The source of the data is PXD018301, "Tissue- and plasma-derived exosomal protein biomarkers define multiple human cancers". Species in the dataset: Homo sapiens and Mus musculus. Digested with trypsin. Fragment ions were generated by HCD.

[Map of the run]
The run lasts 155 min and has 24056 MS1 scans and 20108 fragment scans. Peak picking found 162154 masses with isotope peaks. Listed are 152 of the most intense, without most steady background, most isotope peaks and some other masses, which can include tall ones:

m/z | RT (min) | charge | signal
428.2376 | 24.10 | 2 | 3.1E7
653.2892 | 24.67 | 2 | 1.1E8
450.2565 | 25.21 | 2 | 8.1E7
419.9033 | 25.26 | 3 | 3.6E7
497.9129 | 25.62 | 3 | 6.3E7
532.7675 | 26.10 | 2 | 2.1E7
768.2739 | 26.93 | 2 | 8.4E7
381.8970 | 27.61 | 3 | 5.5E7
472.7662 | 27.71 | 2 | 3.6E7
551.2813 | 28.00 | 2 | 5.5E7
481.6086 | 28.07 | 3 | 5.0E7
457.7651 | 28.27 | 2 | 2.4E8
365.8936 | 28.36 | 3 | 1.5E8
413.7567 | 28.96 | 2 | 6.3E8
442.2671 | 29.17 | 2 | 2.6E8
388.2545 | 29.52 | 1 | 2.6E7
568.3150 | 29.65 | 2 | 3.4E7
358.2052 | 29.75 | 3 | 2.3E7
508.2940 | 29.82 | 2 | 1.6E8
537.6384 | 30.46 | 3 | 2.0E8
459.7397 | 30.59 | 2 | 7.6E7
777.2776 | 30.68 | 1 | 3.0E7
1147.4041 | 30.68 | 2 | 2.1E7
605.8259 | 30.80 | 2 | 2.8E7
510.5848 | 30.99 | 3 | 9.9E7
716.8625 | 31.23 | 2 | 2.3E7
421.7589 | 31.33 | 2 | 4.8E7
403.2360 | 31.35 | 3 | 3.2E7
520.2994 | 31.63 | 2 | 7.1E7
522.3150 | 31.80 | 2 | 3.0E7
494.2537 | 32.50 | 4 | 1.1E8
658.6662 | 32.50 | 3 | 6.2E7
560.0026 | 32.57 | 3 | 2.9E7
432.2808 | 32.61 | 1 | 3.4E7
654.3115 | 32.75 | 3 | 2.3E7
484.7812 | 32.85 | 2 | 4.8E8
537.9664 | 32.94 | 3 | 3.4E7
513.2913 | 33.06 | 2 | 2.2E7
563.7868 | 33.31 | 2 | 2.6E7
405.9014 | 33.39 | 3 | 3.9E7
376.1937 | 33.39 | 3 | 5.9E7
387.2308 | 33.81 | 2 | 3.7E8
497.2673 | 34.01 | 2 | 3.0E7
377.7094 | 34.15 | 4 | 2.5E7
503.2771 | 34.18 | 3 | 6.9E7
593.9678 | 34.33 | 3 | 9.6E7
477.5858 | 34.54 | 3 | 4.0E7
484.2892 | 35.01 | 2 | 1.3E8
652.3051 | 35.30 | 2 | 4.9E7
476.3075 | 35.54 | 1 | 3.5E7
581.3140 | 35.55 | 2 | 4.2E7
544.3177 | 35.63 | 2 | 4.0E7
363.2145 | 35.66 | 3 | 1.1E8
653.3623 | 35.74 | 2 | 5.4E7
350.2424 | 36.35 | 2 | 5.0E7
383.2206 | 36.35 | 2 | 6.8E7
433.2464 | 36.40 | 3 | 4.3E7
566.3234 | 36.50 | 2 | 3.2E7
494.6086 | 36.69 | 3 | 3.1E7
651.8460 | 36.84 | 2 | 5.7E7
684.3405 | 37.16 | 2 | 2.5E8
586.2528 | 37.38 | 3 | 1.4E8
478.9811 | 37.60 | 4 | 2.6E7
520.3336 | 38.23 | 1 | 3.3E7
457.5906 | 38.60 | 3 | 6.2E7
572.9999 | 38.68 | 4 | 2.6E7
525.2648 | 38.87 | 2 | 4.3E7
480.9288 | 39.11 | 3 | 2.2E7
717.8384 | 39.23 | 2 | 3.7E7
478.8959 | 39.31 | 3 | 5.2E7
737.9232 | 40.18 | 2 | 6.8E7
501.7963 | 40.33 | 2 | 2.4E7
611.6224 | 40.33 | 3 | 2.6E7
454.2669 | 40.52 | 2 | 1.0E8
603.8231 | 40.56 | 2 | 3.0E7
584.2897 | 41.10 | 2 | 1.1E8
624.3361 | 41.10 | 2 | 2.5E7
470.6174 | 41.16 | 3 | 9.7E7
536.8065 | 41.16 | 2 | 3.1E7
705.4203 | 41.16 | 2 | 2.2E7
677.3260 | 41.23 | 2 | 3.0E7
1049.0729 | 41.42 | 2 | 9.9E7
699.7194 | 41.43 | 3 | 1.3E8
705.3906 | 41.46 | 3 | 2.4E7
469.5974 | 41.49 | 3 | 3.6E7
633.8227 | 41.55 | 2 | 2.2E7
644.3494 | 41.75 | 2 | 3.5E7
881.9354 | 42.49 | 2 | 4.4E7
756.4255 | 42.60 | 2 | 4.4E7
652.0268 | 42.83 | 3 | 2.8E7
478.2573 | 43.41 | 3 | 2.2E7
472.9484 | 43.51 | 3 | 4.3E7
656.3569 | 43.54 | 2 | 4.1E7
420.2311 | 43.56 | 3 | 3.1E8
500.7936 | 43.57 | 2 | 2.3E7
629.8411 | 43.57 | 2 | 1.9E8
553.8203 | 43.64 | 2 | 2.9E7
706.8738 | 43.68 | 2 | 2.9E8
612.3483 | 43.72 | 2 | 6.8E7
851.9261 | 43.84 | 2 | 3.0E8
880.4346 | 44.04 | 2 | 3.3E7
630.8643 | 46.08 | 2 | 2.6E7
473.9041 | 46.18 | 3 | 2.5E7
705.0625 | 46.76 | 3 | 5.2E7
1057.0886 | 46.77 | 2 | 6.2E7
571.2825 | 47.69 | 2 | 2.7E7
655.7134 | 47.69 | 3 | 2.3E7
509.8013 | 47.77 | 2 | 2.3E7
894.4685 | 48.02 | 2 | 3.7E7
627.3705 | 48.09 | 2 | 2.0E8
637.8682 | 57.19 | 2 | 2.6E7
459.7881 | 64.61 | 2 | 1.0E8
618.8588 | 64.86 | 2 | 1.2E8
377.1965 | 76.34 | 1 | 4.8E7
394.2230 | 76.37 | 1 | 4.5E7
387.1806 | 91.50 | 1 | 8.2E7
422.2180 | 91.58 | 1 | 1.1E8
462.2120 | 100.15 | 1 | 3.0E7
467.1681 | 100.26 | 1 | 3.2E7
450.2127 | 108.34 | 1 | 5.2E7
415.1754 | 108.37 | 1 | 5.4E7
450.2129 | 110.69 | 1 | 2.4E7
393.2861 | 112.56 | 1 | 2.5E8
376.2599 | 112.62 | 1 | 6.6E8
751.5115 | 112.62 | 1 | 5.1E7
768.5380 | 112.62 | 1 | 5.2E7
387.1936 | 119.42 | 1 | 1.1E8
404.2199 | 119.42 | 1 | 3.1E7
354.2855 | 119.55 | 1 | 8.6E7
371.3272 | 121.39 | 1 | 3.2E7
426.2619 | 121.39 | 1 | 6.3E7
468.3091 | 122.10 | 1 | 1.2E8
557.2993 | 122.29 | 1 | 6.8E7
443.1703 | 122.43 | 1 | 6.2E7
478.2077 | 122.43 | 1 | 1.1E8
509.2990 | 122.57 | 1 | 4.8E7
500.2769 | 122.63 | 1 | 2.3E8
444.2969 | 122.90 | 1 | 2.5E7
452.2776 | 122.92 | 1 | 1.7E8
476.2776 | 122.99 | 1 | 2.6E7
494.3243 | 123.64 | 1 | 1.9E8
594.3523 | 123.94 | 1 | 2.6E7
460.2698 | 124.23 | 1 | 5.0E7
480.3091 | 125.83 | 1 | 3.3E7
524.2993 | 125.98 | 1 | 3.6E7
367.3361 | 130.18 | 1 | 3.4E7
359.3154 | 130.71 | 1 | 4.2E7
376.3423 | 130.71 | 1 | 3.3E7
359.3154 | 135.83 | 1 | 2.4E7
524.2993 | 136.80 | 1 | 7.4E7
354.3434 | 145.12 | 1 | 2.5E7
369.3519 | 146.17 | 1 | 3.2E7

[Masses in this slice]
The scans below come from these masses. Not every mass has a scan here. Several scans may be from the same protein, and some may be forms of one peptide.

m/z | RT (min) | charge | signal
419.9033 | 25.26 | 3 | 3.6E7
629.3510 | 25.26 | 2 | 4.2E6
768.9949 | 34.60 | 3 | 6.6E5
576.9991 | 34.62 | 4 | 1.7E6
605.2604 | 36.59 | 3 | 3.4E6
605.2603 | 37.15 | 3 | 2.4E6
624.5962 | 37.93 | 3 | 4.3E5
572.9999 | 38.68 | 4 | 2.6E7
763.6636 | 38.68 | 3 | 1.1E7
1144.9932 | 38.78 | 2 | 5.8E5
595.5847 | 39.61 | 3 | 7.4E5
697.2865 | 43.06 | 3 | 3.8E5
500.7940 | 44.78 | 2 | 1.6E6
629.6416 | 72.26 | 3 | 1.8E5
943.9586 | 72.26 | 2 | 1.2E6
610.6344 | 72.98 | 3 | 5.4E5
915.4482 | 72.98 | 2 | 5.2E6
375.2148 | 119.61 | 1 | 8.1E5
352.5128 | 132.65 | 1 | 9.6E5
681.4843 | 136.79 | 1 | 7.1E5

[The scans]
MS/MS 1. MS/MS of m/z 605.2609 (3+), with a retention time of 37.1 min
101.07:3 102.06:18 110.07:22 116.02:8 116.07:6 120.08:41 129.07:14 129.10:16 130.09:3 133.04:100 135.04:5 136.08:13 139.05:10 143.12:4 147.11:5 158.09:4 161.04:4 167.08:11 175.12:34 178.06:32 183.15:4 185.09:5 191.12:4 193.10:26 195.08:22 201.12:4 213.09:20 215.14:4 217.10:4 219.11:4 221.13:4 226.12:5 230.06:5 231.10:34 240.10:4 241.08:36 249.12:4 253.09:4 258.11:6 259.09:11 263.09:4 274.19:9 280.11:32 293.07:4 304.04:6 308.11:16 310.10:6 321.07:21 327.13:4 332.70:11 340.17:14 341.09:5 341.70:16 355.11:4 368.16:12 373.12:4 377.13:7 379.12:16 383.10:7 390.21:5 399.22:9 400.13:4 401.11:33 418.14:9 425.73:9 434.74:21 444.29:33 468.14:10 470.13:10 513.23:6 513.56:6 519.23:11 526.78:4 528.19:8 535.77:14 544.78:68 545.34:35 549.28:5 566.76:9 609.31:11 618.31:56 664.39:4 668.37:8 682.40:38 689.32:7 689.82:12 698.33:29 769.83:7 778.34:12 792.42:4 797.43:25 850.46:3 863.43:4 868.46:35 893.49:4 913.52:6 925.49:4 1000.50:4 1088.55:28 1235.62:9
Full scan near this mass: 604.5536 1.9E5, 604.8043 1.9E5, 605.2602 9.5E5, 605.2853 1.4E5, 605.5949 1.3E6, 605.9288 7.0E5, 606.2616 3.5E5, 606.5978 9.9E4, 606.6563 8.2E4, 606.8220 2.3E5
Peaks accounted for: no assignments
Putative peptide: no reliable match

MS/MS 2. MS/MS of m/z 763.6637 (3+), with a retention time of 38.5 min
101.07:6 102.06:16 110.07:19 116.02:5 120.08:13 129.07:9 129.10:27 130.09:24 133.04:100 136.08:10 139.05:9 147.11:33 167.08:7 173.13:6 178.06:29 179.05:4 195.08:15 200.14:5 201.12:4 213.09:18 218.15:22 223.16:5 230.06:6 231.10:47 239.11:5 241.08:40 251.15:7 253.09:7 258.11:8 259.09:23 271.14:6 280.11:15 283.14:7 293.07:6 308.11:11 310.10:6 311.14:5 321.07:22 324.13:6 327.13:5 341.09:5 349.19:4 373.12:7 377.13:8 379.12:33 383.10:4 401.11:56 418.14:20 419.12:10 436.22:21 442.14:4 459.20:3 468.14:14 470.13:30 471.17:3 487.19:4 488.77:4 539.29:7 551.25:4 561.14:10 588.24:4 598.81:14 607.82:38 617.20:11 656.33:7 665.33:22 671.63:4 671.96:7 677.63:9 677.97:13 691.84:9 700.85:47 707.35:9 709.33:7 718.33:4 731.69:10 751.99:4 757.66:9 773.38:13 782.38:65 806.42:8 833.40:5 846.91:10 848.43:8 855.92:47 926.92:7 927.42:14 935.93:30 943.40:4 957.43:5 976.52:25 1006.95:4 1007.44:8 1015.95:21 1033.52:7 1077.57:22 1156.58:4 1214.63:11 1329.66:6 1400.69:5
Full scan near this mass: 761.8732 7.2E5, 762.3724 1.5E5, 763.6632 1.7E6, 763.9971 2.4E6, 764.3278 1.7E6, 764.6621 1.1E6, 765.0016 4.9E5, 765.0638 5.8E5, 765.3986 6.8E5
Peaks accounted for:
C(cam) immonium	133.04
y14^2	782.38
b3-H2O	401.11
a2	231.10
y13^2	700.85
y15^2	855.92
b2-H2O	241.08
y11^2	607.82
y1	147.11
y16^2	935.93
y1-H2O	129.10
y9	976.52
y1-NH3	130.09
b2	259.09
internal-C(+57.02)C(+57.02)	321.07
y10	1077.57
y12^2	665.33
y2	218.15
y17^2	1015.95
y4	436.22
H immonium	110.07
a1	102.06
internal-C(+57.02)F-CO	280.11
y16-NH3^2	927.42
y11-H2O^2	598.81
internal-C(+57.02)C(+57.02)F	468.14
y14-H2O^2	773.38
F immonium	120.08
y17^3+i	677.97
internal-C(+57.02)F	308.11
y11	1214.63
Y immonium	136.08
b3	419.12
b4-H2O	561.14
y15-H2O^2	846.91
y13-H2O^2	691.84
prec-H2O^3	757.66
y6	707.35
y17^3	677.63
y17-NH3^2	1007.44
y7	806.42
y10^2	539.29
internal-DH	253.09
y16-H2O^2	926.92
internal-FY-CO	283.14
y12-H2O^2	656.33
internal-ADH	324.13
y12	1329.66
internal-C(+57.02)C(+57.02)-CO	293.07
internal-HT	239.11
y2-H2O	200.14
y13	1400.69
internal-FY	311.14
y2-NH3	201.12
y9^2	488.77
internal-YADH	487.19
y5	551.25
y17-H2O^2	1006.95
y3	349.19
internal-C(+57.02)FY	471.17
Putative peptide: EEC(+57.02)C(+57.02)FYADHTGLVRDSMAK (near certain)

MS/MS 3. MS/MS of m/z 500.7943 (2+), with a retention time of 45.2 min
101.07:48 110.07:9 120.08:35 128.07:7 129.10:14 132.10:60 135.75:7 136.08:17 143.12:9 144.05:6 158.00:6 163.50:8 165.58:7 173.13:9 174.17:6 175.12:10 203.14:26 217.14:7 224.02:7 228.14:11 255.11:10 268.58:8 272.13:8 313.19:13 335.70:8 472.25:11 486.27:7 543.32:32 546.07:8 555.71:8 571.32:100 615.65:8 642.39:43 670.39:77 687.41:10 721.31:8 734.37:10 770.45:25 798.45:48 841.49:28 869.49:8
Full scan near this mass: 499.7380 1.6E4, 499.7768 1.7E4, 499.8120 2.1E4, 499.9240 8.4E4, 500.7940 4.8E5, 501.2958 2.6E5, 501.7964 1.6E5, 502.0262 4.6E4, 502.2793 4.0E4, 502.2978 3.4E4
Peaks accounted for:
b5	571.32
b6	670.39
y1	132.10
b7	798.45
Q immonium	101.07
a6	642.39
a5	543.32
a8	841.49
y2	203.14
y3-H2O	313.19
b4	472.25
internal-VQ	228.14
b2-NH3	255.11
b8	869.49
b6^2	335.70
b2	272.13
Putative peptide: DRISVVQAL (near certain)

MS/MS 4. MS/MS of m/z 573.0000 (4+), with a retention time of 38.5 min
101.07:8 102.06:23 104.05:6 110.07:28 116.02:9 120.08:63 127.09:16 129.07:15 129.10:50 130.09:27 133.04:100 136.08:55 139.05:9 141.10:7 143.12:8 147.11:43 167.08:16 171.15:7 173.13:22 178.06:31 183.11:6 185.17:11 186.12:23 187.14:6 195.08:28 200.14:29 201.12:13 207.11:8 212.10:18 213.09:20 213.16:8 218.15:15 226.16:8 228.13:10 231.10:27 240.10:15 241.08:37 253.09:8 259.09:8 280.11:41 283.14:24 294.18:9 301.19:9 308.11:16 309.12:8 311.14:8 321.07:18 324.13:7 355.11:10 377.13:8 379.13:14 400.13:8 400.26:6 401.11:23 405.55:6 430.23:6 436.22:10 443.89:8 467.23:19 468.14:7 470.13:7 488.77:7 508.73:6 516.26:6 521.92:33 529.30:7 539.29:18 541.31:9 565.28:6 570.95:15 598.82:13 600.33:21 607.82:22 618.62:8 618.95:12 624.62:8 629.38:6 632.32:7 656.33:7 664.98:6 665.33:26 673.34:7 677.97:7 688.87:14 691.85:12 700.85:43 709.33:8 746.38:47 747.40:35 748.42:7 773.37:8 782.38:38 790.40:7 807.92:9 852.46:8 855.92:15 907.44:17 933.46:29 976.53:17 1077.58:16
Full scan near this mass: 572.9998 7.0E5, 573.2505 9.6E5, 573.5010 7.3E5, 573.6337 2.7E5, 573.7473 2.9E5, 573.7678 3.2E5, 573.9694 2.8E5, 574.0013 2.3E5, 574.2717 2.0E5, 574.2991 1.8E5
Same neutral mass as scan 2, at another charge and at about the same time. The peaks in common include scan 2's y9^2, y10, y10^2, y11^2, y12^2, y13^2, y14^2 and y15^2.
Peaks accounted for:
C(cam) immonium	133.04
F immonium	120.08
Y immonium	136.08
y1-H2O	129.10
y1	147.11
y13^2	700.85
internal-C(+57.02)F-CO	280.11
y14^2	782.38
b2-H2O	241.08
y14^3	521.92
y2-H2O	200.14
H immonium	110.07
y1-NH3	130.09
a2	231.10
y12^2	665.33
internal-FY-CO	283.14
b3-H2O	401.11
a1	102.06
y11^2	607.82
y10^2	539.29
internal-C(+57.02)C(+57.02)	321.07
y9	976.53
y10	1077.58
internal-C(+57.02)F	308.11
y2	218.15
y15^2	855.92
y15^3	570.95
y11-H2O^2	598.82
y2-NH3	201.12
y13-H2O^2	691.85
internal-LV-CO	185.17
y4	436.22
internal-DH	253.09
y12^3	443.89
internal-FY	311.14
b2	259.09
internal-LV	213.16
y14-H2O^2	773.37
internal-C(+57.02)C(+57.02)F	468.14
y9^2	488.77
y12-H2O^2	656.33
internal-ADH	324.13
M immonium	104.05
y11^3	405.55
Putative peptide: EEC(+57.02)C(+57.02)FYADHTGLVRDSMAK (near certain)

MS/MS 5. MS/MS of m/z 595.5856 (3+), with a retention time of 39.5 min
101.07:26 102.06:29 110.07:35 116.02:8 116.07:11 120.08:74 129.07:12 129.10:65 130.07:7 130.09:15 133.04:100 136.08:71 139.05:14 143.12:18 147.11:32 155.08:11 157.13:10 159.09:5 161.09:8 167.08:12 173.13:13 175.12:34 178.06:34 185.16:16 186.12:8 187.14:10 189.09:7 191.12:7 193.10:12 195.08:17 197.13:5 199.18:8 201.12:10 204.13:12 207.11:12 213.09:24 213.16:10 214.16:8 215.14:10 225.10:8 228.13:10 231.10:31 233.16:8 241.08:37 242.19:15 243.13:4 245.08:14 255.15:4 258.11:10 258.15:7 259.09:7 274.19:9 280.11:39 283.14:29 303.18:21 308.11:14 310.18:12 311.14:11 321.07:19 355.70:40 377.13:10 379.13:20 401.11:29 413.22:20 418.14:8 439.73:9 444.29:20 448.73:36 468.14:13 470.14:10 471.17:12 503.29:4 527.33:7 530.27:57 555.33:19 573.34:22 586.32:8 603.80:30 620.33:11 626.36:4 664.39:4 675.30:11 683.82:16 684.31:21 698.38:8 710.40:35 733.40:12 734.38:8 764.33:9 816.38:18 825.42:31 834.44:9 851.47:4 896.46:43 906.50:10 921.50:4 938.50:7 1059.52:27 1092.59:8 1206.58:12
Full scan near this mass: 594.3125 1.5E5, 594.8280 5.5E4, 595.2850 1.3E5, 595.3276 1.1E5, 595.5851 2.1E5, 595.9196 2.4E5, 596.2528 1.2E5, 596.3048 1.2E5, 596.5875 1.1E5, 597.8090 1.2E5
Compared with scan 2, the neutral mass is about 504.23 Da lighter. Recurring here: that scan's b2. Moved by the same mass, divided by the ion's charge: that scan's y10 to 573.34 (y5 here), y11 to 710.40 (y6 here), y11^2 to 355.70 (y6^2 here), y12 to 825.42 (y7 here), y12^2 to 413.22 (y7^2 here).
Peaks accounted for:
C(cam) immonium	133.04
F immonium	120.08
Y immonium	136.08
y9^2	530.27
y8	896.46
y6^2	355.70
internal-C(+57.02)F-CO	280.11
b2-H2O	241.08
y8^2	448.73
y6	710.40
H immonium	110.07
y1	175.12
a2	231.10
y7	825.42
y10^2	603.80
b3-H2O	401.11
internal-FY-CO	283.14
a1	102.06
y9	1059.52
y5	573.34
y11^2+i	684.31
y7^2	413.22
y4	444.29
internal-C(+57.02)C(+57.02)	321.07
y5-H2O	555.33
y11^2	683.82
internal-LV-CO	185.16
internal-C(+57.02)F	308.11
internal-C(+57.02)C(+57.02)F	468.14
internal-C(+57.02)FY	471.17
y10	1206.58
internal-FY	311.14
y11-NH3^2	675.30
internal-LV	213.16
y8-H2O^2	439.73
y2	274.19
b2	259.09
Putative peptide: EEC(+57.02)C(+57.02)FYADHT(+27.99)GLVR (likely) / EEC(+57.02)C(+57.02)FYADHT(+27.99)GIVR (long shot)

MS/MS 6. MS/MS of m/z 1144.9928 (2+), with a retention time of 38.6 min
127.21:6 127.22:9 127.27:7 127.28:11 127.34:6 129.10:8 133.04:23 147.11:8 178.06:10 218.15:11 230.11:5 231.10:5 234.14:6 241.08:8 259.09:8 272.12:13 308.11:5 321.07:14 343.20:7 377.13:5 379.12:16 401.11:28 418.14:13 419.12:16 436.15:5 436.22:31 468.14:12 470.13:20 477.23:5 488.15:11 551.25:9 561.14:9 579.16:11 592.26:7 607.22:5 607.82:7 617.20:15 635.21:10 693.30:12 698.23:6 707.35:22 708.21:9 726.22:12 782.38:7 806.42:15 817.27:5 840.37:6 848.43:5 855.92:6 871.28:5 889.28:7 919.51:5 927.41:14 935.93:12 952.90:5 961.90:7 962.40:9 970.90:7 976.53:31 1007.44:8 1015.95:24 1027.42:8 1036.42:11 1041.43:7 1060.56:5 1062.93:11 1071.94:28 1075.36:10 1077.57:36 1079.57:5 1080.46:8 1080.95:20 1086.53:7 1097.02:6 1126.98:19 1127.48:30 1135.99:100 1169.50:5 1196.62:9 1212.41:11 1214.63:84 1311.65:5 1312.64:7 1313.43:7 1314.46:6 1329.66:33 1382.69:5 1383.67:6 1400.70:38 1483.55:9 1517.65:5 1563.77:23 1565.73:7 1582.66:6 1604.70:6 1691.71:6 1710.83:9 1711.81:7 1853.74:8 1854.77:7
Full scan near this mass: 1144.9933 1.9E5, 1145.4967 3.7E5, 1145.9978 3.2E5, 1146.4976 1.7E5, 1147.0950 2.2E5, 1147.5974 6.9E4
Same neutral mass as scan 4, in a different charge state and at about the same time. The peaks in common include scan 4's y1, y2, y4, y9, y10, y11^2, y14^2 and y15^2.
Peaks accounted for:
prec-H2O^2	1135.99
y11	1214.63
y13	1400.70
y10	1077.57
y12	1329.66
y4	436.22
y9	976.53
b3-H2O	401.11
b18^2	1071.94
y17^2	1015.95
C(cam) immonium	133.04
y14	1563.77
y6	707.35
b3	419.12
y7	806.42
internal-C(+57.02)C(+57.02)	321.07
b5	726.22
internal-C(+57.02)C(+57.02)F	468.14
y16^2	935.93
y2	218.15
b4	579.16
b18-H2O^2	1062.93
b9	1212.41
b17^2	1036.42
b8	1075.36
y5	551.25
y15	1710.83
y11-H2O	1196.62
b16-NH3^2	962.40
b4-H2O	561.14
b5-H2O	708.21
b12	1483.55
y1-H2O	129.10
b2	259.09
b2-H2O	241.08
y18^2	1080.46
y1	147.11
y17-NH3^2	1007.44
b17-H2O^2	1027.42
b16^2	970.90
y11^2	607.82
y14^2	782.38
b6	889.28
y12-NH3	1312.64
b16-H2O^2	961.90
a5	698.23
y15^2	855.92
y13-NH3	1383.67
y8	919.51
a2	231.10
y12-H2O	1311.65
internal-C(+57.02)F	308.11
y13-H2O	1382.69
y10-NH3	1060.56
b6-H2O	871.28
Putative peptide: EEC(+57.02)C(+57.02)FYADHTGLVRDSMAK (near certain)

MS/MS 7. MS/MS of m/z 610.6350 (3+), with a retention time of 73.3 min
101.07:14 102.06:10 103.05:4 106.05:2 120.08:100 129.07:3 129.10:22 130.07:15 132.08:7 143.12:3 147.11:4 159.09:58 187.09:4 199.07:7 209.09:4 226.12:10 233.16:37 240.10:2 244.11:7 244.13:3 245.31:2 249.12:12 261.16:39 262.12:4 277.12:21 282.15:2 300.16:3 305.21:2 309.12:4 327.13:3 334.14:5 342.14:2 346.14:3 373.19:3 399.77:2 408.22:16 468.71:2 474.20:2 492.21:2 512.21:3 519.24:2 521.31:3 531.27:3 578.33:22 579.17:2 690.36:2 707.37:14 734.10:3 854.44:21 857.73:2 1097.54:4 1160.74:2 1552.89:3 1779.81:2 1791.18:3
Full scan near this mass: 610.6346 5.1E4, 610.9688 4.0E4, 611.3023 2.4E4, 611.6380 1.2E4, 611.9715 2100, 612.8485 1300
Peaks accounted for:
F immonium	120.08
W immonium	159.09
b2	261.16
a2	233.16
y1-H2O	129.10
y5	578.33
internal-FE	277.12
y7	854.44
y3	408.22
Q immonium	101.07
y6	707.37
internal-FE-CO	249.12
E immonium	102.06
internal-GW	244.11
internal-FEG	334.14
y9	1097.54
internal-FN	262.12
y1	147.11
internal-EGL	300.16
y2-NH3	244.13
y4	521.31
y6-NH3	690.36
internal-EGL-H2O	282.15
internal-FESQ	492.21
Putative peptide: LFESQQGWFEGLFNK (near certain)

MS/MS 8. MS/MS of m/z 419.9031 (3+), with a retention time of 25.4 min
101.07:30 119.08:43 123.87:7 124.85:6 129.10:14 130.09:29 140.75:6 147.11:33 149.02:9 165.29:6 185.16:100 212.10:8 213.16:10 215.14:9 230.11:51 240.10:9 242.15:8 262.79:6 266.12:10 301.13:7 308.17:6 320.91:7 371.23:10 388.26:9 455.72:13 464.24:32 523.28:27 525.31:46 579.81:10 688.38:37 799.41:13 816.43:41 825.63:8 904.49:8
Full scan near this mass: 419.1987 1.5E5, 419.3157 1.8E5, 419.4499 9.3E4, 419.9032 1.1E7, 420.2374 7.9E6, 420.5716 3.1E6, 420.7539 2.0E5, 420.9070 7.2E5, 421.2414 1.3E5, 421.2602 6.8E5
Peaks accounted for:
a2	185.16
internal-TQ	230.11
y4	525.31
y6	816.43
y5	688.38
y1	147.11
y7-NH3^2	464.24
Q immonium	101.07
y1-NH3	130.09
y8^2	523.28
y1-H2O	129.10
y6-NH3	799.41
y9^2	579.81
y3-NH3	371.23
b2	213.16
internal-HQ	266.12
y3	388.26
internal-LT	215.14
internal-TQ-H2O	212.10
internal-QL	242.15
internal-YH	301.13
Putative peptide: VLTQQYHQLK (near certain)

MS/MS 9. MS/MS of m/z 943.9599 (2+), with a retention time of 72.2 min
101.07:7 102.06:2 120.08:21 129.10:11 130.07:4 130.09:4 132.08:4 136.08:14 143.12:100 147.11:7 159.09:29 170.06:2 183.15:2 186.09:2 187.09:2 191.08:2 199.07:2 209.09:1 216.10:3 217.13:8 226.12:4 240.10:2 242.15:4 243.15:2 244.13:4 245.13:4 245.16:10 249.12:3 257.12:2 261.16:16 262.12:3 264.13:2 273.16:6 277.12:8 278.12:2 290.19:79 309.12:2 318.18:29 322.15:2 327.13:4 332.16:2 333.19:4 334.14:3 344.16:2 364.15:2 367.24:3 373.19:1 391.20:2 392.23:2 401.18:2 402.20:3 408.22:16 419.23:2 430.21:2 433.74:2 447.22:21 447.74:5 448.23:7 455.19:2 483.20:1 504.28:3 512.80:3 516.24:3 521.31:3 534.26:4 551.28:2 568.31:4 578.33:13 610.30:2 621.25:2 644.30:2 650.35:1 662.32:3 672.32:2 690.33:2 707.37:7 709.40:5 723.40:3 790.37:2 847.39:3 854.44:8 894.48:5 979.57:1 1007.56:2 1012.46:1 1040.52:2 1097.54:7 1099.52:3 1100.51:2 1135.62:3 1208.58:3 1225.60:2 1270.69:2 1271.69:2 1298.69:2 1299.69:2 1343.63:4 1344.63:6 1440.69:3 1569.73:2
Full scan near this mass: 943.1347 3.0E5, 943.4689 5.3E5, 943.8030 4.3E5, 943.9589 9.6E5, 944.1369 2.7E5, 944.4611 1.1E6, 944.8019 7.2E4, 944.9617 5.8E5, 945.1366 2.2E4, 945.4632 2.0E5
Compared with scan 7, this peptide measures about 57.02 Da heavier. Shared peaks include scan 7's y1, y3, y4, y5, y6, y7 and y9. Shifted by that mass: that scan's b2 to 318.18.
Peaks accounted for:
a1	143.12
a2	290.19
W immonium	159.09
b2	318.18
F immonium	120.08
b3	447.22
y2	261.16
y3	408.22
y5	578.33
y1-H2O	129.10
internal-FE	277.12
y7	854.44
y1	147.11
Q immonium	101.07
y6	707.37
y9	1097.54
y2-NH3	244.13
y1-NH3	130.09
b4	534.26
y12	1440.69
internal-SQ	216.10
internal-FEG	334.14
y4	521.31
b4-H2O	516.24
b7	847.39
y4-NH3	504.28
b5	662.32
internal-FE-CO	249.12
y10-NH3	1208.58
internal-FN	262.12
y13	1569.73
y3-NH3	391.20
internal-SQQ	344.16
b6	790.37
a3	419.23
y10	1225.60
y8	1040.52
internal-FES	364.15
b5-H2O	644.30
internal-QQ	257.12
internal-QG	186.09
internal-SQQG	401.18
y2-H2O	243.15
E immonium	102.06
Putative peptide: (+57.02)-LFESQQGWFEGLFNK (likely)

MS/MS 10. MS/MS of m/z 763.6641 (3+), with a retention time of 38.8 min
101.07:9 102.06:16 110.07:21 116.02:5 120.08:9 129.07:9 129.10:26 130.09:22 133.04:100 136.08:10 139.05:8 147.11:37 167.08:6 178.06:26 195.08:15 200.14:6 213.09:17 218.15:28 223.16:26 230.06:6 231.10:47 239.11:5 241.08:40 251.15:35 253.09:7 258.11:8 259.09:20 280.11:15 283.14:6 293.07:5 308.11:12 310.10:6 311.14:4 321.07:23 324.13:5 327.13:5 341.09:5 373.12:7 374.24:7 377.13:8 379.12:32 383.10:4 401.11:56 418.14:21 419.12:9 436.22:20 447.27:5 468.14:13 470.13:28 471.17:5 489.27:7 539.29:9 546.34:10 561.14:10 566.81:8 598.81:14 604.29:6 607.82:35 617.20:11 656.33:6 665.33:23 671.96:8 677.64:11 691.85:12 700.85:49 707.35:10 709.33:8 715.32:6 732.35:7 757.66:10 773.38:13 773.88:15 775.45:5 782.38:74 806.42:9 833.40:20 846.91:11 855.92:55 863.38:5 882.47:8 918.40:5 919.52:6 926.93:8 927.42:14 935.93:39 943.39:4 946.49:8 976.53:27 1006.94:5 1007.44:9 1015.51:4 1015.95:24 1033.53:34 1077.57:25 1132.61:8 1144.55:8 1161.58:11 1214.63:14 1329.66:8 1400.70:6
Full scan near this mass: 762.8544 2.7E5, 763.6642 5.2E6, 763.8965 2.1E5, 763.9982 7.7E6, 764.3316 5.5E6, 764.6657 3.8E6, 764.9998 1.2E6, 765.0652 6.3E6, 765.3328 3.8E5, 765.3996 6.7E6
The same neutral mass as scan 4, at another charge and at about the same time. Recurring here: that scan's y9, y10, y10^2, y11^2, y12^2, y13^2, y14^2 and y15^2.
Peaks accounted for:
C(cam) immonium	133.04
y14^2	782.38
b3-H2O	401.11
y15^2	855.92
y13^2	700.85
a2	231.10
b2-H2O	241.08
y16^2	935.93
y1	147.11
y11^2	607.82
y2	218.15
y9	976.53
y1-H2O	129.10
y10	1077.57
y17^2	1015.95
y12^2	665.33
internal-C(+57.02)C(+57.02)	321.07
y1-NH3	130.09
H immonium	110.07
y4	436.22
b2	259.09
a1	102.06
y14-NH3^2	773.88
internal-C(+57.02)F-CO	280.11
y11	1214.63
y11-H2O^2	598.81
y16-NH3^2	927.42
internal-C(+57.02)C(+57.02)F	468.14
y14-H2O^2	773.38
y13-H2O^2	691.85
internal-C(+57.02)F	308.11
y15-H2O^2	846.91
y17^3	677.64
Y immonium	136.08
b4-H2O	561.14
y6	707.35
prec-H2O^3	757.66
b3	419.12
y7	806.42
F immonium	120.08
y17-NH3^2	1007.44
y10^2	539.29
y12	1329.66
y16-H2O^2	926.93
internal-DH	253.09
y12-H2O^2	656.33
internal-FY-CO	283.14
y13	1400.70
y2-H2O	200.14
internal-ADH	324.13
internal-HT	239.11
internal-C(+57.02)C(+57.02)-CO	293.07
y17-H2O^2	1006.94
internal-C(+57.02)FY	471.17
internal-FY	311.14
Putative peptide: EEC(+57.02)C(+57.02)FYADHTGLVRDSMAK (near certain)

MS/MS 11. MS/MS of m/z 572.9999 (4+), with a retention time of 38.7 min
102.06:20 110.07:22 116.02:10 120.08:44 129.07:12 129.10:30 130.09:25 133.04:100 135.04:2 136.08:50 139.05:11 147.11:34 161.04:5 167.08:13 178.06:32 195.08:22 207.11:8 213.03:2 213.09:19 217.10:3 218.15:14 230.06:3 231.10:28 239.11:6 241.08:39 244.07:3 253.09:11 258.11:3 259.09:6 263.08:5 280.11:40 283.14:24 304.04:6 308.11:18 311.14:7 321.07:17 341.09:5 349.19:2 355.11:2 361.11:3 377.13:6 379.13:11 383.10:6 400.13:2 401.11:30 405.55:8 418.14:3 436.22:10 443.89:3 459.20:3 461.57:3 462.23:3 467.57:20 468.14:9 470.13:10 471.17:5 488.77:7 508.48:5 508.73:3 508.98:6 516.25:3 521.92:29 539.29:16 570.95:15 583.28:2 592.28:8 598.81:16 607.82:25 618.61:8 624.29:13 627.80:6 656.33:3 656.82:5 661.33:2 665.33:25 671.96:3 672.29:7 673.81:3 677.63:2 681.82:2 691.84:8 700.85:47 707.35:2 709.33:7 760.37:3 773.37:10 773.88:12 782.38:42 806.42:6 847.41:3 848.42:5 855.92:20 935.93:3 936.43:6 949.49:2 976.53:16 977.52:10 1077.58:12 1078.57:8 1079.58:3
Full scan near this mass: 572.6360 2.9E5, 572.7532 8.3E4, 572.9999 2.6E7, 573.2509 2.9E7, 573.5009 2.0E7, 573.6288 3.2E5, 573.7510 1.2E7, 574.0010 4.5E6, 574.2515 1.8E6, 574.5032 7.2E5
Same neutral mass as scan 10, in a different charge state and at about the same time. Shared peaks include that scan's y10^2, y11^2, y12^2, y13^2, y14^2, y15^2, y16^2 and y17^3.
Peaks accounted for:
C(cam) immonium	133.04
Y immonium	136.08
y13^2	700.85
F immonium	120.08
y14^2	782.38
internal-C(+57.02)F-CO	280.11
b2-H2O	241.08
y1	147.11
y1-H2O	129.10
b3-H2O	401.11
y14^3	521.92
a2	231.10
y1-NH3	130.09
y12^2	665.33
y11^2	607.82
internal-FY-CO	283.14
H immonium	110.07
y13^3	467.57
y15^2	855.92
a1	102.06
internal-C(+57.02)F	308.11
internal-C(+57.02)C(+57.02)	321.07
y11-H2O^2	598.81
y9	976.53
y10^2	539.29
y15^3	570.95
y2	218.15
y16^3	624.29
y10	1077.58
y14-NH3^2	773.88
internal-DH	253.09
y4	436.22
y14-H2O^2	773.37
internal-C(+57.02)C(+57.02)F	468.14
y11^3	405.55
y13-H2O^2	691.84
internal-FY	311.14
y9^2	488.77
b2	259.09
y7	806.42
y17^4+2i	508.98
y16^2+i	936.43
internal-HT	239.11
internal-C(+57.02)FY	471.17
y12-NH3^2	656.82
y17^4	508.48
y16^2	935.93
y15-NH3^2	847.41
y12-H2O^2	656.33
y12^3	443.89
y17^4+i	508.73
y6	707.35
y3	349.19
y17^3	677.63
Putative peptide: EEC(+57.02)C(+57.02)FYADHTGLVRDSMAK (near certain)

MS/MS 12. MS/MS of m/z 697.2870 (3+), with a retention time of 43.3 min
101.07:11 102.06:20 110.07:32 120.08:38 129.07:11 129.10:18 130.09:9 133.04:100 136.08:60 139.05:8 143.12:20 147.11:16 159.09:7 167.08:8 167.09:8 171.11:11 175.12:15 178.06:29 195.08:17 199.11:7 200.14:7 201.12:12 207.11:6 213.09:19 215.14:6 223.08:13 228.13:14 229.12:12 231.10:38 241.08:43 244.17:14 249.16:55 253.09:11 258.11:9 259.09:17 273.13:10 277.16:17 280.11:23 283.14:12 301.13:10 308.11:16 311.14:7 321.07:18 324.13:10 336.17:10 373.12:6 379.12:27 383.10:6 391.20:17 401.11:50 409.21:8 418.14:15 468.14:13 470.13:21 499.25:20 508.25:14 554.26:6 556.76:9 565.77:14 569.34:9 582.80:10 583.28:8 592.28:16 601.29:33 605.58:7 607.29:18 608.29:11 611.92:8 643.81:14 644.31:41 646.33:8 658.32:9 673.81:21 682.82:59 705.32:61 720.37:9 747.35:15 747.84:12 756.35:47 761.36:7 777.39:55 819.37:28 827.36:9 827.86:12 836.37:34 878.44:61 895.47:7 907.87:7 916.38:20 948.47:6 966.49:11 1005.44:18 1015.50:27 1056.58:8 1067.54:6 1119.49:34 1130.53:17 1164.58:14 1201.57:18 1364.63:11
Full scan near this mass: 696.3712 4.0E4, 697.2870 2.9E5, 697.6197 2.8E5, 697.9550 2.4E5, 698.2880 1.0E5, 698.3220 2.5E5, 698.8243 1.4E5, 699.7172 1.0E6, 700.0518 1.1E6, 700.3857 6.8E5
Compared with scan 2, the neutral mass is about 199.13 Da lighter. Shared peaks include scan 2's b2. Moved by the same mass, divided by the ion's charge: scan 2's y7 to 607.29 (y5 here), y9 to 777.39 (y7 here), y10 to 878.44 (y8 here), y11 to 1015.50 (y9 here), y11^2 to 508.25 (y9^2 here).
Peaks accounted for:
C(cam) immonium	133.04
y8	878.44
Y immonium	136.08
y12^2	682.82
y7	777.39
b3-H2O	401.11
y13^2	756.35
b2-H2O	241.08
a2	231.10
F immonium	120.08
y14^2	836.37
y11^2	601.29
H immonium	110.07
y9	1015.50
internal-C(+57.02)F-CO	280.11
y12-H2O^2	673.81
a1	102.06
y9-H2O^2	499.25
y15^2	916.38
internal-GL-CO	143.12
internal-C(+57.02)C(+57.02)	321.07
y11	1201.57
y5	607.29
b2	259.09
y10	1130.53
internal-C(+57.02)F	308.11
y11-H2O^2	592.28
y9^2	508.25
y10^2	565.77
internal-C(+57.02)C(+57.02)F	468.14
internal-FY-CO	283.14
y13-NH3^2	747.84
y14-NH3^2	827.86
y12	1364.63
internal-GL	171.11
internal-DH	253.09
internal-ADH	324.13
y14-H2O^2	827.36
y10-H2O^2	556.76
y6	720.37
y15-NH3^2	907.87
internal-FY	311.14
Putative peptide: EEC(+57.02)C(+57.02)FYADHTGLVRDSM (very likely) / EEC(+57.02)C(+57.02)FYADHTGIVRDSM (long shot)

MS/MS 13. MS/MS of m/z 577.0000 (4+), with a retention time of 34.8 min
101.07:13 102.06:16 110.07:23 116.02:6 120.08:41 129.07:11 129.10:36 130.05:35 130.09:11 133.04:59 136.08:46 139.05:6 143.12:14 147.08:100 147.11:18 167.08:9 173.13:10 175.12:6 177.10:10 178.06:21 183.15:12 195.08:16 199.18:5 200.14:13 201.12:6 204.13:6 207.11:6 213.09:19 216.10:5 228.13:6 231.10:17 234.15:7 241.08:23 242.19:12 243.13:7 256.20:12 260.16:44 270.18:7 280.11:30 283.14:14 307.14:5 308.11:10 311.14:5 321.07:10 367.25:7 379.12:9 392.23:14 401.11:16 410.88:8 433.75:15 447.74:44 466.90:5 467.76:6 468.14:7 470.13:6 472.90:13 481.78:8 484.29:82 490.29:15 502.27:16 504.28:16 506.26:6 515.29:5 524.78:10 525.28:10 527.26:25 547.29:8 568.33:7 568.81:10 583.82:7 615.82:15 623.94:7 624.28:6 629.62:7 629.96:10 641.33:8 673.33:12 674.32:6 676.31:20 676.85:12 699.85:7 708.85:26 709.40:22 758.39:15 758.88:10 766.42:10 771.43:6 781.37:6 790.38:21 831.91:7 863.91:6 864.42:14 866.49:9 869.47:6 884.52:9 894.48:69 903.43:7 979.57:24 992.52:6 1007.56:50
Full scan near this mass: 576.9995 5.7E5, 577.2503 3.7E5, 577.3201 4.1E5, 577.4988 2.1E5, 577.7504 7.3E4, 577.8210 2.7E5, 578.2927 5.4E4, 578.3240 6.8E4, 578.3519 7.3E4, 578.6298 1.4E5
Against scan 6, this peptide measures about 16.00 Da heavier. The peaks in common include that scan's y1. Shifted by that mass, divided by the ion's charge: scan 6's y9 to 992.52, y11^2 to 615.82, y14^2 to 790.38, y15^2 to 863.91.
Peaks accounted for:
internal-LVRD	484.29
C(cam) immonium	133.04
Y immonium	136.08
F immonium	120.08
y1-H2O	129.10
y13^2	708.85
y14^3	527.26
b2-H2O	241.08
H immonium	110.07
y14^2	790.38
y1	147.11
a2	231.10
a1	102.06
b3-H2O	401.11
y14-CH4SO^2	758.39
y11^2	615.82
y13^3	472.90
y2-H2O	200.14
y13-CH4SO^2	676.85
y12^2	673.33
y1-NH3	130.09
y16^3+i	629.96
y11^3	410.88
y10^2	547.29
y12-CH4SO^2	641.33
y16^3	629.62
internal-GLV	270.18
y13-H2O^2	699.85
y11-CH4SO^2	583.82
y15-CH4SO^2	831.91
internal-C(+57.02)C(+57.02)F	468.14
y15^2	863.91
y2-NH3	201.12
y14-H2O^2	781.37
y9	992.52
y10-CH4SO^2	515.29
Putative peptide: EEC(+57.02)C(+57.02)FYADHTGLVRDSM(+15.99)AK (near certain)

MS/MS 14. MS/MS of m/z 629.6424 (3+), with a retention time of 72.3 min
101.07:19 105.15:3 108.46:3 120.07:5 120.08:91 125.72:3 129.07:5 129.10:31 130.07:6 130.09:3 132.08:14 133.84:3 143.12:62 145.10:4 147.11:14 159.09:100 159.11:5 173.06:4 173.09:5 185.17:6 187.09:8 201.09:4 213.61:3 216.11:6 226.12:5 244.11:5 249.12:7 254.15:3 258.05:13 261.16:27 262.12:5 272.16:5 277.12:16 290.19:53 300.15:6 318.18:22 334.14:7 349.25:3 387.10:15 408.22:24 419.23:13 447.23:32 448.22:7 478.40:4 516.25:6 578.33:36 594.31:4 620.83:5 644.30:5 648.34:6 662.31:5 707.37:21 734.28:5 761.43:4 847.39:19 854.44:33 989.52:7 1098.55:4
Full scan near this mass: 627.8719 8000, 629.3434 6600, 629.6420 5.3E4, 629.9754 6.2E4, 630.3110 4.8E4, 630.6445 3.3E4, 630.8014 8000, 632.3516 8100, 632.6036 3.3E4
Compared with scan 7, this peptide measures about 57.02 Da heavier. The peaks in common include that scan's y1, y3, y5, y6 and y7. Shifted by that mass: scan 7's b2 to 318.18.
Peaks accounted for:
W immonium	159.09
F immonium	120.08
a1	143.12
a2	290.19
y5	578.33
y7	854.44
b3	447.23
y1-H2O	129.10
y2	261.16
y3	408.22
b2	318.18
y6	707.37
b7	847.39
Q immonium	101.07
internal-FE	277.12
y1	147.11
a3	419.23
internal-FE-CO	249.12
internal-FEG	334.14
internal-EGL	300.15
internal-GW-CO	216.11
b4-H2O	516.25
internal-GW	244.11
b5	662.31
internal-FN	262.12
b5-H2O	644.30
y1-NH3	130.09
Putative peptide: (+57.02)-LFESQQGWFEGLFNK (likely)

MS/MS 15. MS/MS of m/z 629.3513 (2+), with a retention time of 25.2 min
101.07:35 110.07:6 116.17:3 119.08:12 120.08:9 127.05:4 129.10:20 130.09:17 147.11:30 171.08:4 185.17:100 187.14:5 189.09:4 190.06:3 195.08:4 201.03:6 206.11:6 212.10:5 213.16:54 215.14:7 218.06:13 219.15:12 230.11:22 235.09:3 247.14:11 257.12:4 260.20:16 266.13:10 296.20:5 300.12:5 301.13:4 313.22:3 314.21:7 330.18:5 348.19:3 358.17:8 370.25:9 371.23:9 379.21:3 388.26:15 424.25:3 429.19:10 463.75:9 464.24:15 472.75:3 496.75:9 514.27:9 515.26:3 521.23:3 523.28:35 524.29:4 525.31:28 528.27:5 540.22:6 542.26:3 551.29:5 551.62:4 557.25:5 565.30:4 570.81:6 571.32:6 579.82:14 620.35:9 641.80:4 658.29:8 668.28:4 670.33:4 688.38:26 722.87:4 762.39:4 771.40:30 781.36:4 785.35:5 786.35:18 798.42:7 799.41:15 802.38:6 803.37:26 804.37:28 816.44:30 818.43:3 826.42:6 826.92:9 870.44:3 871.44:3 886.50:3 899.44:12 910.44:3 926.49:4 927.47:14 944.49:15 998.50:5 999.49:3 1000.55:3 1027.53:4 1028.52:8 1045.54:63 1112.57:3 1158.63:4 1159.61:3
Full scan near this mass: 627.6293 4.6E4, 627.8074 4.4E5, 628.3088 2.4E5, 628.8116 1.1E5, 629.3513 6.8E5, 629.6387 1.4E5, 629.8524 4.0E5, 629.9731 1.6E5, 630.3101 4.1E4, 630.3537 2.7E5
The same neutral mass as scan 8, at another charge and at about the same time. Recurring here: that scan's b2, y1, y3, y4, y5, y6, y8^2 and y9^2.
Peaks accounted for:
a2	185.17
y8	1045.54
b2	213.16
y8^2	523.28
Q immonium	101.07
y6	816.44
y1	147.11
y4	525.31
y5	688.38
internal-TQ	230.11
y1-H2O	129.10
y1-NH3	130.09
y2	260.20
y7-NH3^2	464.24
y7	944.49
y6-NH3	799.41
y3	388.26
y7-NH3	927.47
y9^2	579.82
internal-HQ	266.13
internal-QYH	429.19
y3-NH3	371.23
y3-H2O	370.25
prec-H2O^2	620.35
y8-H2O^2	514.27
internal-TQQ	358.17
y8-NH3	1028.52
b3	314.21
internal-LT	215.14
y9-H2O^2+i	571.32
y9-H2O^2	570.81
H immonium	110.07
internal-QQYH	557.25
internal-LT-CO	187.14
b3-H2O	296.20
b8	998.50
internal-TQ-H2O	212.10
y9	1158.63
internal-YH	301.13
internal-QQ	257.12
y8-H2O	1027.53
internal-HQL	379.21
b7	870.44
y7^2	472.75
internal-TQQY	521.23
b4-H2O	424.25
Putative peptide: VLTQQYHQLK (near certain)

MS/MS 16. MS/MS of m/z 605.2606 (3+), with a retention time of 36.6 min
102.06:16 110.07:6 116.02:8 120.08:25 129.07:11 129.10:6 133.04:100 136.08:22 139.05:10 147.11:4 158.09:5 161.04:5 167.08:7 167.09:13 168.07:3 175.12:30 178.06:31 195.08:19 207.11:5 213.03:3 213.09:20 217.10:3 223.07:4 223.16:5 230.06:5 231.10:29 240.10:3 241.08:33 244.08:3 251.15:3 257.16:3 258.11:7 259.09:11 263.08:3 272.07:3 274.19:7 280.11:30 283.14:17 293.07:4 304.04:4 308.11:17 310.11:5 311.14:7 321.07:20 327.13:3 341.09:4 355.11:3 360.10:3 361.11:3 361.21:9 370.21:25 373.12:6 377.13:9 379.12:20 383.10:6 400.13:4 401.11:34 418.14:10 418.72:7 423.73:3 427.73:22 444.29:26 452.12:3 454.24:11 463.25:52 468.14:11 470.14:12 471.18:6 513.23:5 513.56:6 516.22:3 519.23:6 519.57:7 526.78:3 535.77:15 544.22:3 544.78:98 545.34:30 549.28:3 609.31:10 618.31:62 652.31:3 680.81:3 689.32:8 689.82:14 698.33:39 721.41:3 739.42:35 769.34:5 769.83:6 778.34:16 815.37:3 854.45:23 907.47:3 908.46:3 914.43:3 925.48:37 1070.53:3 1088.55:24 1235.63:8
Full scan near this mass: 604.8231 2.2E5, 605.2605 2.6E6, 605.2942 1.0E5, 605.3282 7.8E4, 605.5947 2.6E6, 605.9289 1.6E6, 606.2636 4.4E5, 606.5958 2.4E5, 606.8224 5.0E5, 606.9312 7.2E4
Compared with scan 12, the neutral mass is about 276.08 Da lighter. The peaks in common include that scan's b2. Moved by the same mass, divided by the ion's charge: that scan's y6 to 444.29 (y4 here), y9 to 739.42 (y6 here), y9^2 to 370.21 (y6^2 here), y10 to 854.45 (y7 here), y10^2 to 427.73 (y7^2 here).
Peaks accounted for:
C(cam) immonium	133.04
y9^2	544.78
y10^2	618.31
y8^2	463.25
y11^2	698.33
y8	925.48
y6	739.42
b3-H2O	401.11
b2-H2O	241.08
y1	175.12
internal-C(+57.02)F-CO	280.11
y5	545.34
a2	231.10
y4	444.29
y6^2	370.21
F immonium	120.08
y9	1088.55
y7	854.45
y7^2	427.73
Y immonium	136.08
internal-C(+57.02)C(+57.02)	321.07
internal-C(+57.02)F	308.11
internal-FY-CO	283.14
y12^2	778.34
a1	102.06
y9-H2O^2	535.77
y11-NH3^2	689.82
internal-C(+57.02)C(+57.02)F	468.14
b2	259.09
y8-H2O^2	454.24
y10-H2O^2	609.31
y6-H2O^2	361.21
y11-H2O^2	689.32
y10	1235.63
y12^3+i	519.57
y7-H2O^2	418.72
internal-FY	311.14
y2	274.19
H immonium	110.07
y12^3	519.23
y12-NH3^2	769.83
y1-NH3	158.09
y12-H2O^2	769.34
internal-C(+57.02)C(+57.02)-CO	293.07
internal-YADH(+57.02)	544.22
y8-H2O	907.47
y8-NH3	908.46
y2-NH3	257.16
y6-H2O	721.41
y9-H2O	1070.53
Putative peptide: EEC(+57.02)C(+57.02)FYADH(+57.02)TGLVR (likely) / EEC(+57.02)C(+57.02)FYADH(+57.02)TGIVR (long shot)

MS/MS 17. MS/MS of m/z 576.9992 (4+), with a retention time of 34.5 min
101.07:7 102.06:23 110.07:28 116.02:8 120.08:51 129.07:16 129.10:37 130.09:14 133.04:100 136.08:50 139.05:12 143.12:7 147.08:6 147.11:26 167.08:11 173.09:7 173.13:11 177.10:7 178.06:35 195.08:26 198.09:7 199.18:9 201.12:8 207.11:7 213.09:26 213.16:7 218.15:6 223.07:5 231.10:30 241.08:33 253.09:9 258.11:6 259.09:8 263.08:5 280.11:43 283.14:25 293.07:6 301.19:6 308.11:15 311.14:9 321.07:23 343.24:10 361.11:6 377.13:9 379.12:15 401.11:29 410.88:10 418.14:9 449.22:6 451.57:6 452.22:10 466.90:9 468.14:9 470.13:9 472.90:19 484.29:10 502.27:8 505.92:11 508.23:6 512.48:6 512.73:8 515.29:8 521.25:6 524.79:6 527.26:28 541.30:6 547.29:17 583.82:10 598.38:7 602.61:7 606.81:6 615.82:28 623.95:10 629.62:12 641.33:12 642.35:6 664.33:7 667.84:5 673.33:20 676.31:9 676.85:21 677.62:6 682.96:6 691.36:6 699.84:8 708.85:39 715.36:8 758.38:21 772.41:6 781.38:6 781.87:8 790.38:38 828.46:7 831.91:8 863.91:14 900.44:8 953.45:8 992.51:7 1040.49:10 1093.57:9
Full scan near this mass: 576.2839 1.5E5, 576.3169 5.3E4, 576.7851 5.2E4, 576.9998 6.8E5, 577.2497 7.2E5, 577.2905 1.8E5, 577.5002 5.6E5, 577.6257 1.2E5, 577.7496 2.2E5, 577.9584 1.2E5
Same precursor as scan 13 and at about the same time. Recurring here: that scan's y11^3, y12^2, y13^2, y13^3, y14^2, y14^3, y15^2 and y16^3.
Peaks accounted for:
C(cam) immonium	133.04
F immonium	120.08
Y immonium	136.08
internal-C(+57.02)F-CO	280.11
y13^2	708.85
y14^2	790.38
y1-H2O	129.10
b2-H2O	241.08
a2	231.10
b3-H2O	401.11
y11^2	615.82
H immonium	110.07
y14^3	527.26
y1	147.11
internal-FY-CO	283.14
a1	102.06
internal-C(+57.02)C(+57.02)	321.07
y13-CH4SO^2	676.85
y14-CH4SO^2	758.38
y12^2	673.33
y13^3	472.90
y10^2	547.29
internal-C(+57.02)F	308.11
y1-NH3	130.09
y15^2	863.91
y16^3	629.62
y12-CH4SO^2	641.33
y11^3	410.88
internal-LVRD	484.29
y4	452.22
y11-CH4SO^2	583.82
internal-C(+57.02)C(+57.02)F	468.14
internal-FY	311.14
internal-DH	253.09
y10	1093.57
y10-CH4SO^2	515.29
y14-NH3^2	781.87
y15-CH4SO^2	831.91
y13-H2O^2	699.84
y2-NH3	201.12
b2	259.09
y9	992.51
internal-LV	213.16
y12-H2O^2	664.33
y14-H2O^2	781.38
y2	218.15
y3-CH4SO	301.19
y11-H2O^2	606.81
y12^3	449.22
y17^3	682.96
internal-C(+57.02)C(+57.02)-CO	293.07
Putative peptide: EEC(+57.02)C(+57.02)FYADHTGLVRDSM(+15.99)AK (near certain)

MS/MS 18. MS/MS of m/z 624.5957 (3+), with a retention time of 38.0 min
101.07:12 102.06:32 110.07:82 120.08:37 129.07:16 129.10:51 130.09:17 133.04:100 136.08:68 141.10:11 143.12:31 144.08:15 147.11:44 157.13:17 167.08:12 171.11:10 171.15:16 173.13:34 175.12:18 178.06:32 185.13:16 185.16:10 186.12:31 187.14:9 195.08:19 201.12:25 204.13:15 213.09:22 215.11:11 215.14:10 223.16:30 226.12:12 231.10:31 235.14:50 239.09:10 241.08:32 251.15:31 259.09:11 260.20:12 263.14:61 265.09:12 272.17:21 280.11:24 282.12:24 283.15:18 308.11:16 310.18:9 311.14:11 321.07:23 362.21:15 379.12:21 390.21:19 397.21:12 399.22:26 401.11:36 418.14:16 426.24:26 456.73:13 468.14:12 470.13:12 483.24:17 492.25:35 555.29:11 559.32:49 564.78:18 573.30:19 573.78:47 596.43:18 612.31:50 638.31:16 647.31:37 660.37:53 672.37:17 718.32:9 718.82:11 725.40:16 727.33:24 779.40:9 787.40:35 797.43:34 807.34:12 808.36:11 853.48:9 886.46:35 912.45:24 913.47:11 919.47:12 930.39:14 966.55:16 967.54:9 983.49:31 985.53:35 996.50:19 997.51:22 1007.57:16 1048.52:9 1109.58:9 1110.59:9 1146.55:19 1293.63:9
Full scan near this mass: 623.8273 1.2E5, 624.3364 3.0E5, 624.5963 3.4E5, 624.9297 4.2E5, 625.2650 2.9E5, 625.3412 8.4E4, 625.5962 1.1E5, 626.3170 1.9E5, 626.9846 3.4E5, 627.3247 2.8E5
Against scan 12, this peptide measures about 218.07 Da lighter. Recurring here: scan 12's b2. Shifted by that mass, divided by the ion's charge: that scan's y7 to 559.32 (y5 here), y8 to 660.37 (y6 here), y9 to 797.43 (y7 here), y9^2 to 399.22 (y7^2 here), y10 to 912.45 (y8 here).
Peaks accounted for:
C(cam) immonium	133.04
H immonium	110.07
Y immonium	136.08
y6	660.37
y5	559.32
y10^2	573.78
F immonium	120.08
y11^2	647.31
b3-H2O	401.11
y9^2	492.25
y7	797.43
a1	102.06
b2-H2O	241.08
a2	231.10
y9	983.49
y7^2	399.22
y12^2	727.33
y8	912.45
y10	1146.55
y7-H2O^2	390.21
y10-H2O^2	564.78
y9-H2O^2	483.24
y11-H2O^2	638.31
y8^2	456.73
internal-C(+57.02)C(+57.02)F	468.14
y13^2	807.34
y12-NH3^2	718.82
b2	259.09
y11	1293.63
y12-H2O^2	718.32
Putative peptide: EEC(+57.02)C(+57.02)FYADHTGLVRD (very likely) / EEC(+57.02)C(+57.02)FYADHTGIVRD (long shot)

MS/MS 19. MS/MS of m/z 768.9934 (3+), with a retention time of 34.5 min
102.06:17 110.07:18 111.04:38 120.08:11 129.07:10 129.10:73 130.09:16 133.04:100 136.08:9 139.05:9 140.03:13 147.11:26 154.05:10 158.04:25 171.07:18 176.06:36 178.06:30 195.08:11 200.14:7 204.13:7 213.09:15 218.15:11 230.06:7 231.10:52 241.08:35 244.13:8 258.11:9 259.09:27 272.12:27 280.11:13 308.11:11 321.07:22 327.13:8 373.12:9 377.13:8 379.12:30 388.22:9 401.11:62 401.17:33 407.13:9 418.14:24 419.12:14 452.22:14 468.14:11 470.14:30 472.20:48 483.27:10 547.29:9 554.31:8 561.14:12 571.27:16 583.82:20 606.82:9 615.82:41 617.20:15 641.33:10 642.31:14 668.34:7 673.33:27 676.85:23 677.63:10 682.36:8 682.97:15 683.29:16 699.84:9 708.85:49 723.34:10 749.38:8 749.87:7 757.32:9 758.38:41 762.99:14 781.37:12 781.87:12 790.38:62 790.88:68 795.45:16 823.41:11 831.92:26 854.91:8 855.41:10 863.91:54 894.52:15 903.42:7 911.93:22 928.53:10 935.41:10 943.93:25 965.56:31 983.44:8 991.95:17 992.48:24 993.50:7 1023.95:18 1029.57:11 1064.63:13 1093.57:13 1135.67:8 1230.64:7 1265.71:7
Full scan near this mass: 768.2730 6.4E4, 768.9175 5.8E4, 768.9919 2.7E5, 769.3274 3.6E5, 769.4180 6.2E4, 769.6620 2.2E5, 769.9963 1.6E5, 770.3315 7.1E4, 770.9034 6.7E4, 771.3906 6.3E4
Same neutral mass as scan 17, at another charge and at about the same time. Recurring here: scan 17's y10, y10^2, y11^2, y12^2, y13^2, y14^2, y15^2 and y17^3.
Peaks accounted for:
C(cam) immonium	133.04
y1-H2O	129.10
y14^2+i	790.88
b3-H2O	401.11
y14^2	790.38
y15^2	863.91
a2	231.10
y13^2	708.85
y14-CH4SO^2	758.38
y11^2	615.82
b2-H2O	241.08
b2	259.09
y12^2	673.33
y15-CH4SO^2	831.92
y1	147.11
y16^2	943.93
y13-CH4SO^2	676.85
y16-CH4SO^2	911.93
y11-CH4SO^2	583.82
y17^2	1023.95
H immonium	110.07
a1	102.06
y17-CH4SO^2	991.95
y1-NH3	130.09
y17^3	682.97
prec-H2O^3	762.99
y4	452.22
b3	419.12
y10	1093.57
y14-NH3^2	781.87
b4-H2O	561.14
y14-H2O^2	781.37
y2	218.15
internal-C(+57.02)C(+57.02)F	468.14
F immonium	120.08
y10-CH4SO	1029.57
y12-CH4SO^2	641.33
y15-NH3^2	855.41
y16-NH3^2	935.41
y6	723.34
Y immonium	136.08
y13-H2O^2	699.84
y11-H2O^2	606.82
y4-CH4SO	388.22
y10^2	547.29
y15-H2O^2	854.91
y2-H2O	200.14
Putative peptide: EEC(+57.02)C(+57.02)FYADHTGLVRDSM(+15.99)AK (near certain)

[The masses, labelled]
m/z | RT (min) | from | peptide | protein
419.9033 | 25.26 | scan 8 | VLTQQYHQLK | Mela
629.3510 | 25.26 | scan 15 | VLTQQYHQLK | Mela
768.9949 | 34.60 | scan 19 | EEC(+57.02)C(+57.02)FYADHTGLVRDSM(+15.99)AK | Mela
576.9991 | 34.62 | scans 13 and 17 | EEC(+57.02)C(+57.02)FYADHTGLVRDSM(+15.99)AK | Mela
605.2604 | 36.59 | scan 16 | EEC(+57.02)C(+57.02)FYADH(+57.02)TGLVR (I or L uncertain) | Mela
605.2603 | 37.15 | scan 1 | unknown | -
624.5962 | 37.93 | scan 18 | EEC(+57.02)C(+57.02)FYADHTGLVRD | Mela
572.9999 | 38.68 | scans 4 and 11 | EEC(+57.02)C(+57.02)FYADHTGLVRDSMAK | Mela
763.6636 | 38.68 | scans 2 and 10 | EEC(+57.02)C(+57.02)FYADHTGLVRDSMAK | Mela
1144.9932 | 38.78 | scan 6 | EEC(+57.02)C(+57.02)FYADHTGLVRDSMAK | Mela
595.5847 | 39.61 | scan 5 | EEC(+57.02)C(+57.02)FYADHT(+27.99)GLVR (I or L uncertain) | Mela
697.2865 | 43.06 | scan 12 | EEC(+57.02)C(+57.02)FYADHTGLVRDSM | Mela
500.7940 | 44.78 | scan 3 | DRISVVQAL | Mela (or a close relative)
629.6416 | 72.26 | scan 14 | (+57.02)-LFESQQGWFEGLFNK (uncertain) | Mela, if the peptide is right
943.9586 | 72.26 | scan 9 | (+57.02)-LFESQQGWFEGLFNK (uncertain) | Mela, if the peptide is right
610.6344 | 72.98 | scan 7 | LFESQQGWFEGLFNK | Mela
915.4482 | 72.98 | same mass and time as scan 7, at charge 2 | LFESQQGWFEGLFNK | Mela
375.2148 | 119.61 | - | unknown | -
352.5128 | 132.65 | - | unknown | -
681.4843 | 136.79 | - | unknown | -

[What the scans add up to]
- Scans 2, 3, 4, 5, 6, 7, 8, 10, 11, 12, 13, 15, 16, 17, 18 and 19: 7 peptides of Env polyprotein (Mela, Q04586, Mus musculus). These scans cover residues 561-579, 590-604 and 642-660 of its 669 residues. 1 of the peptides could also come from a close relative. Scans 9 and 14 may belong here too.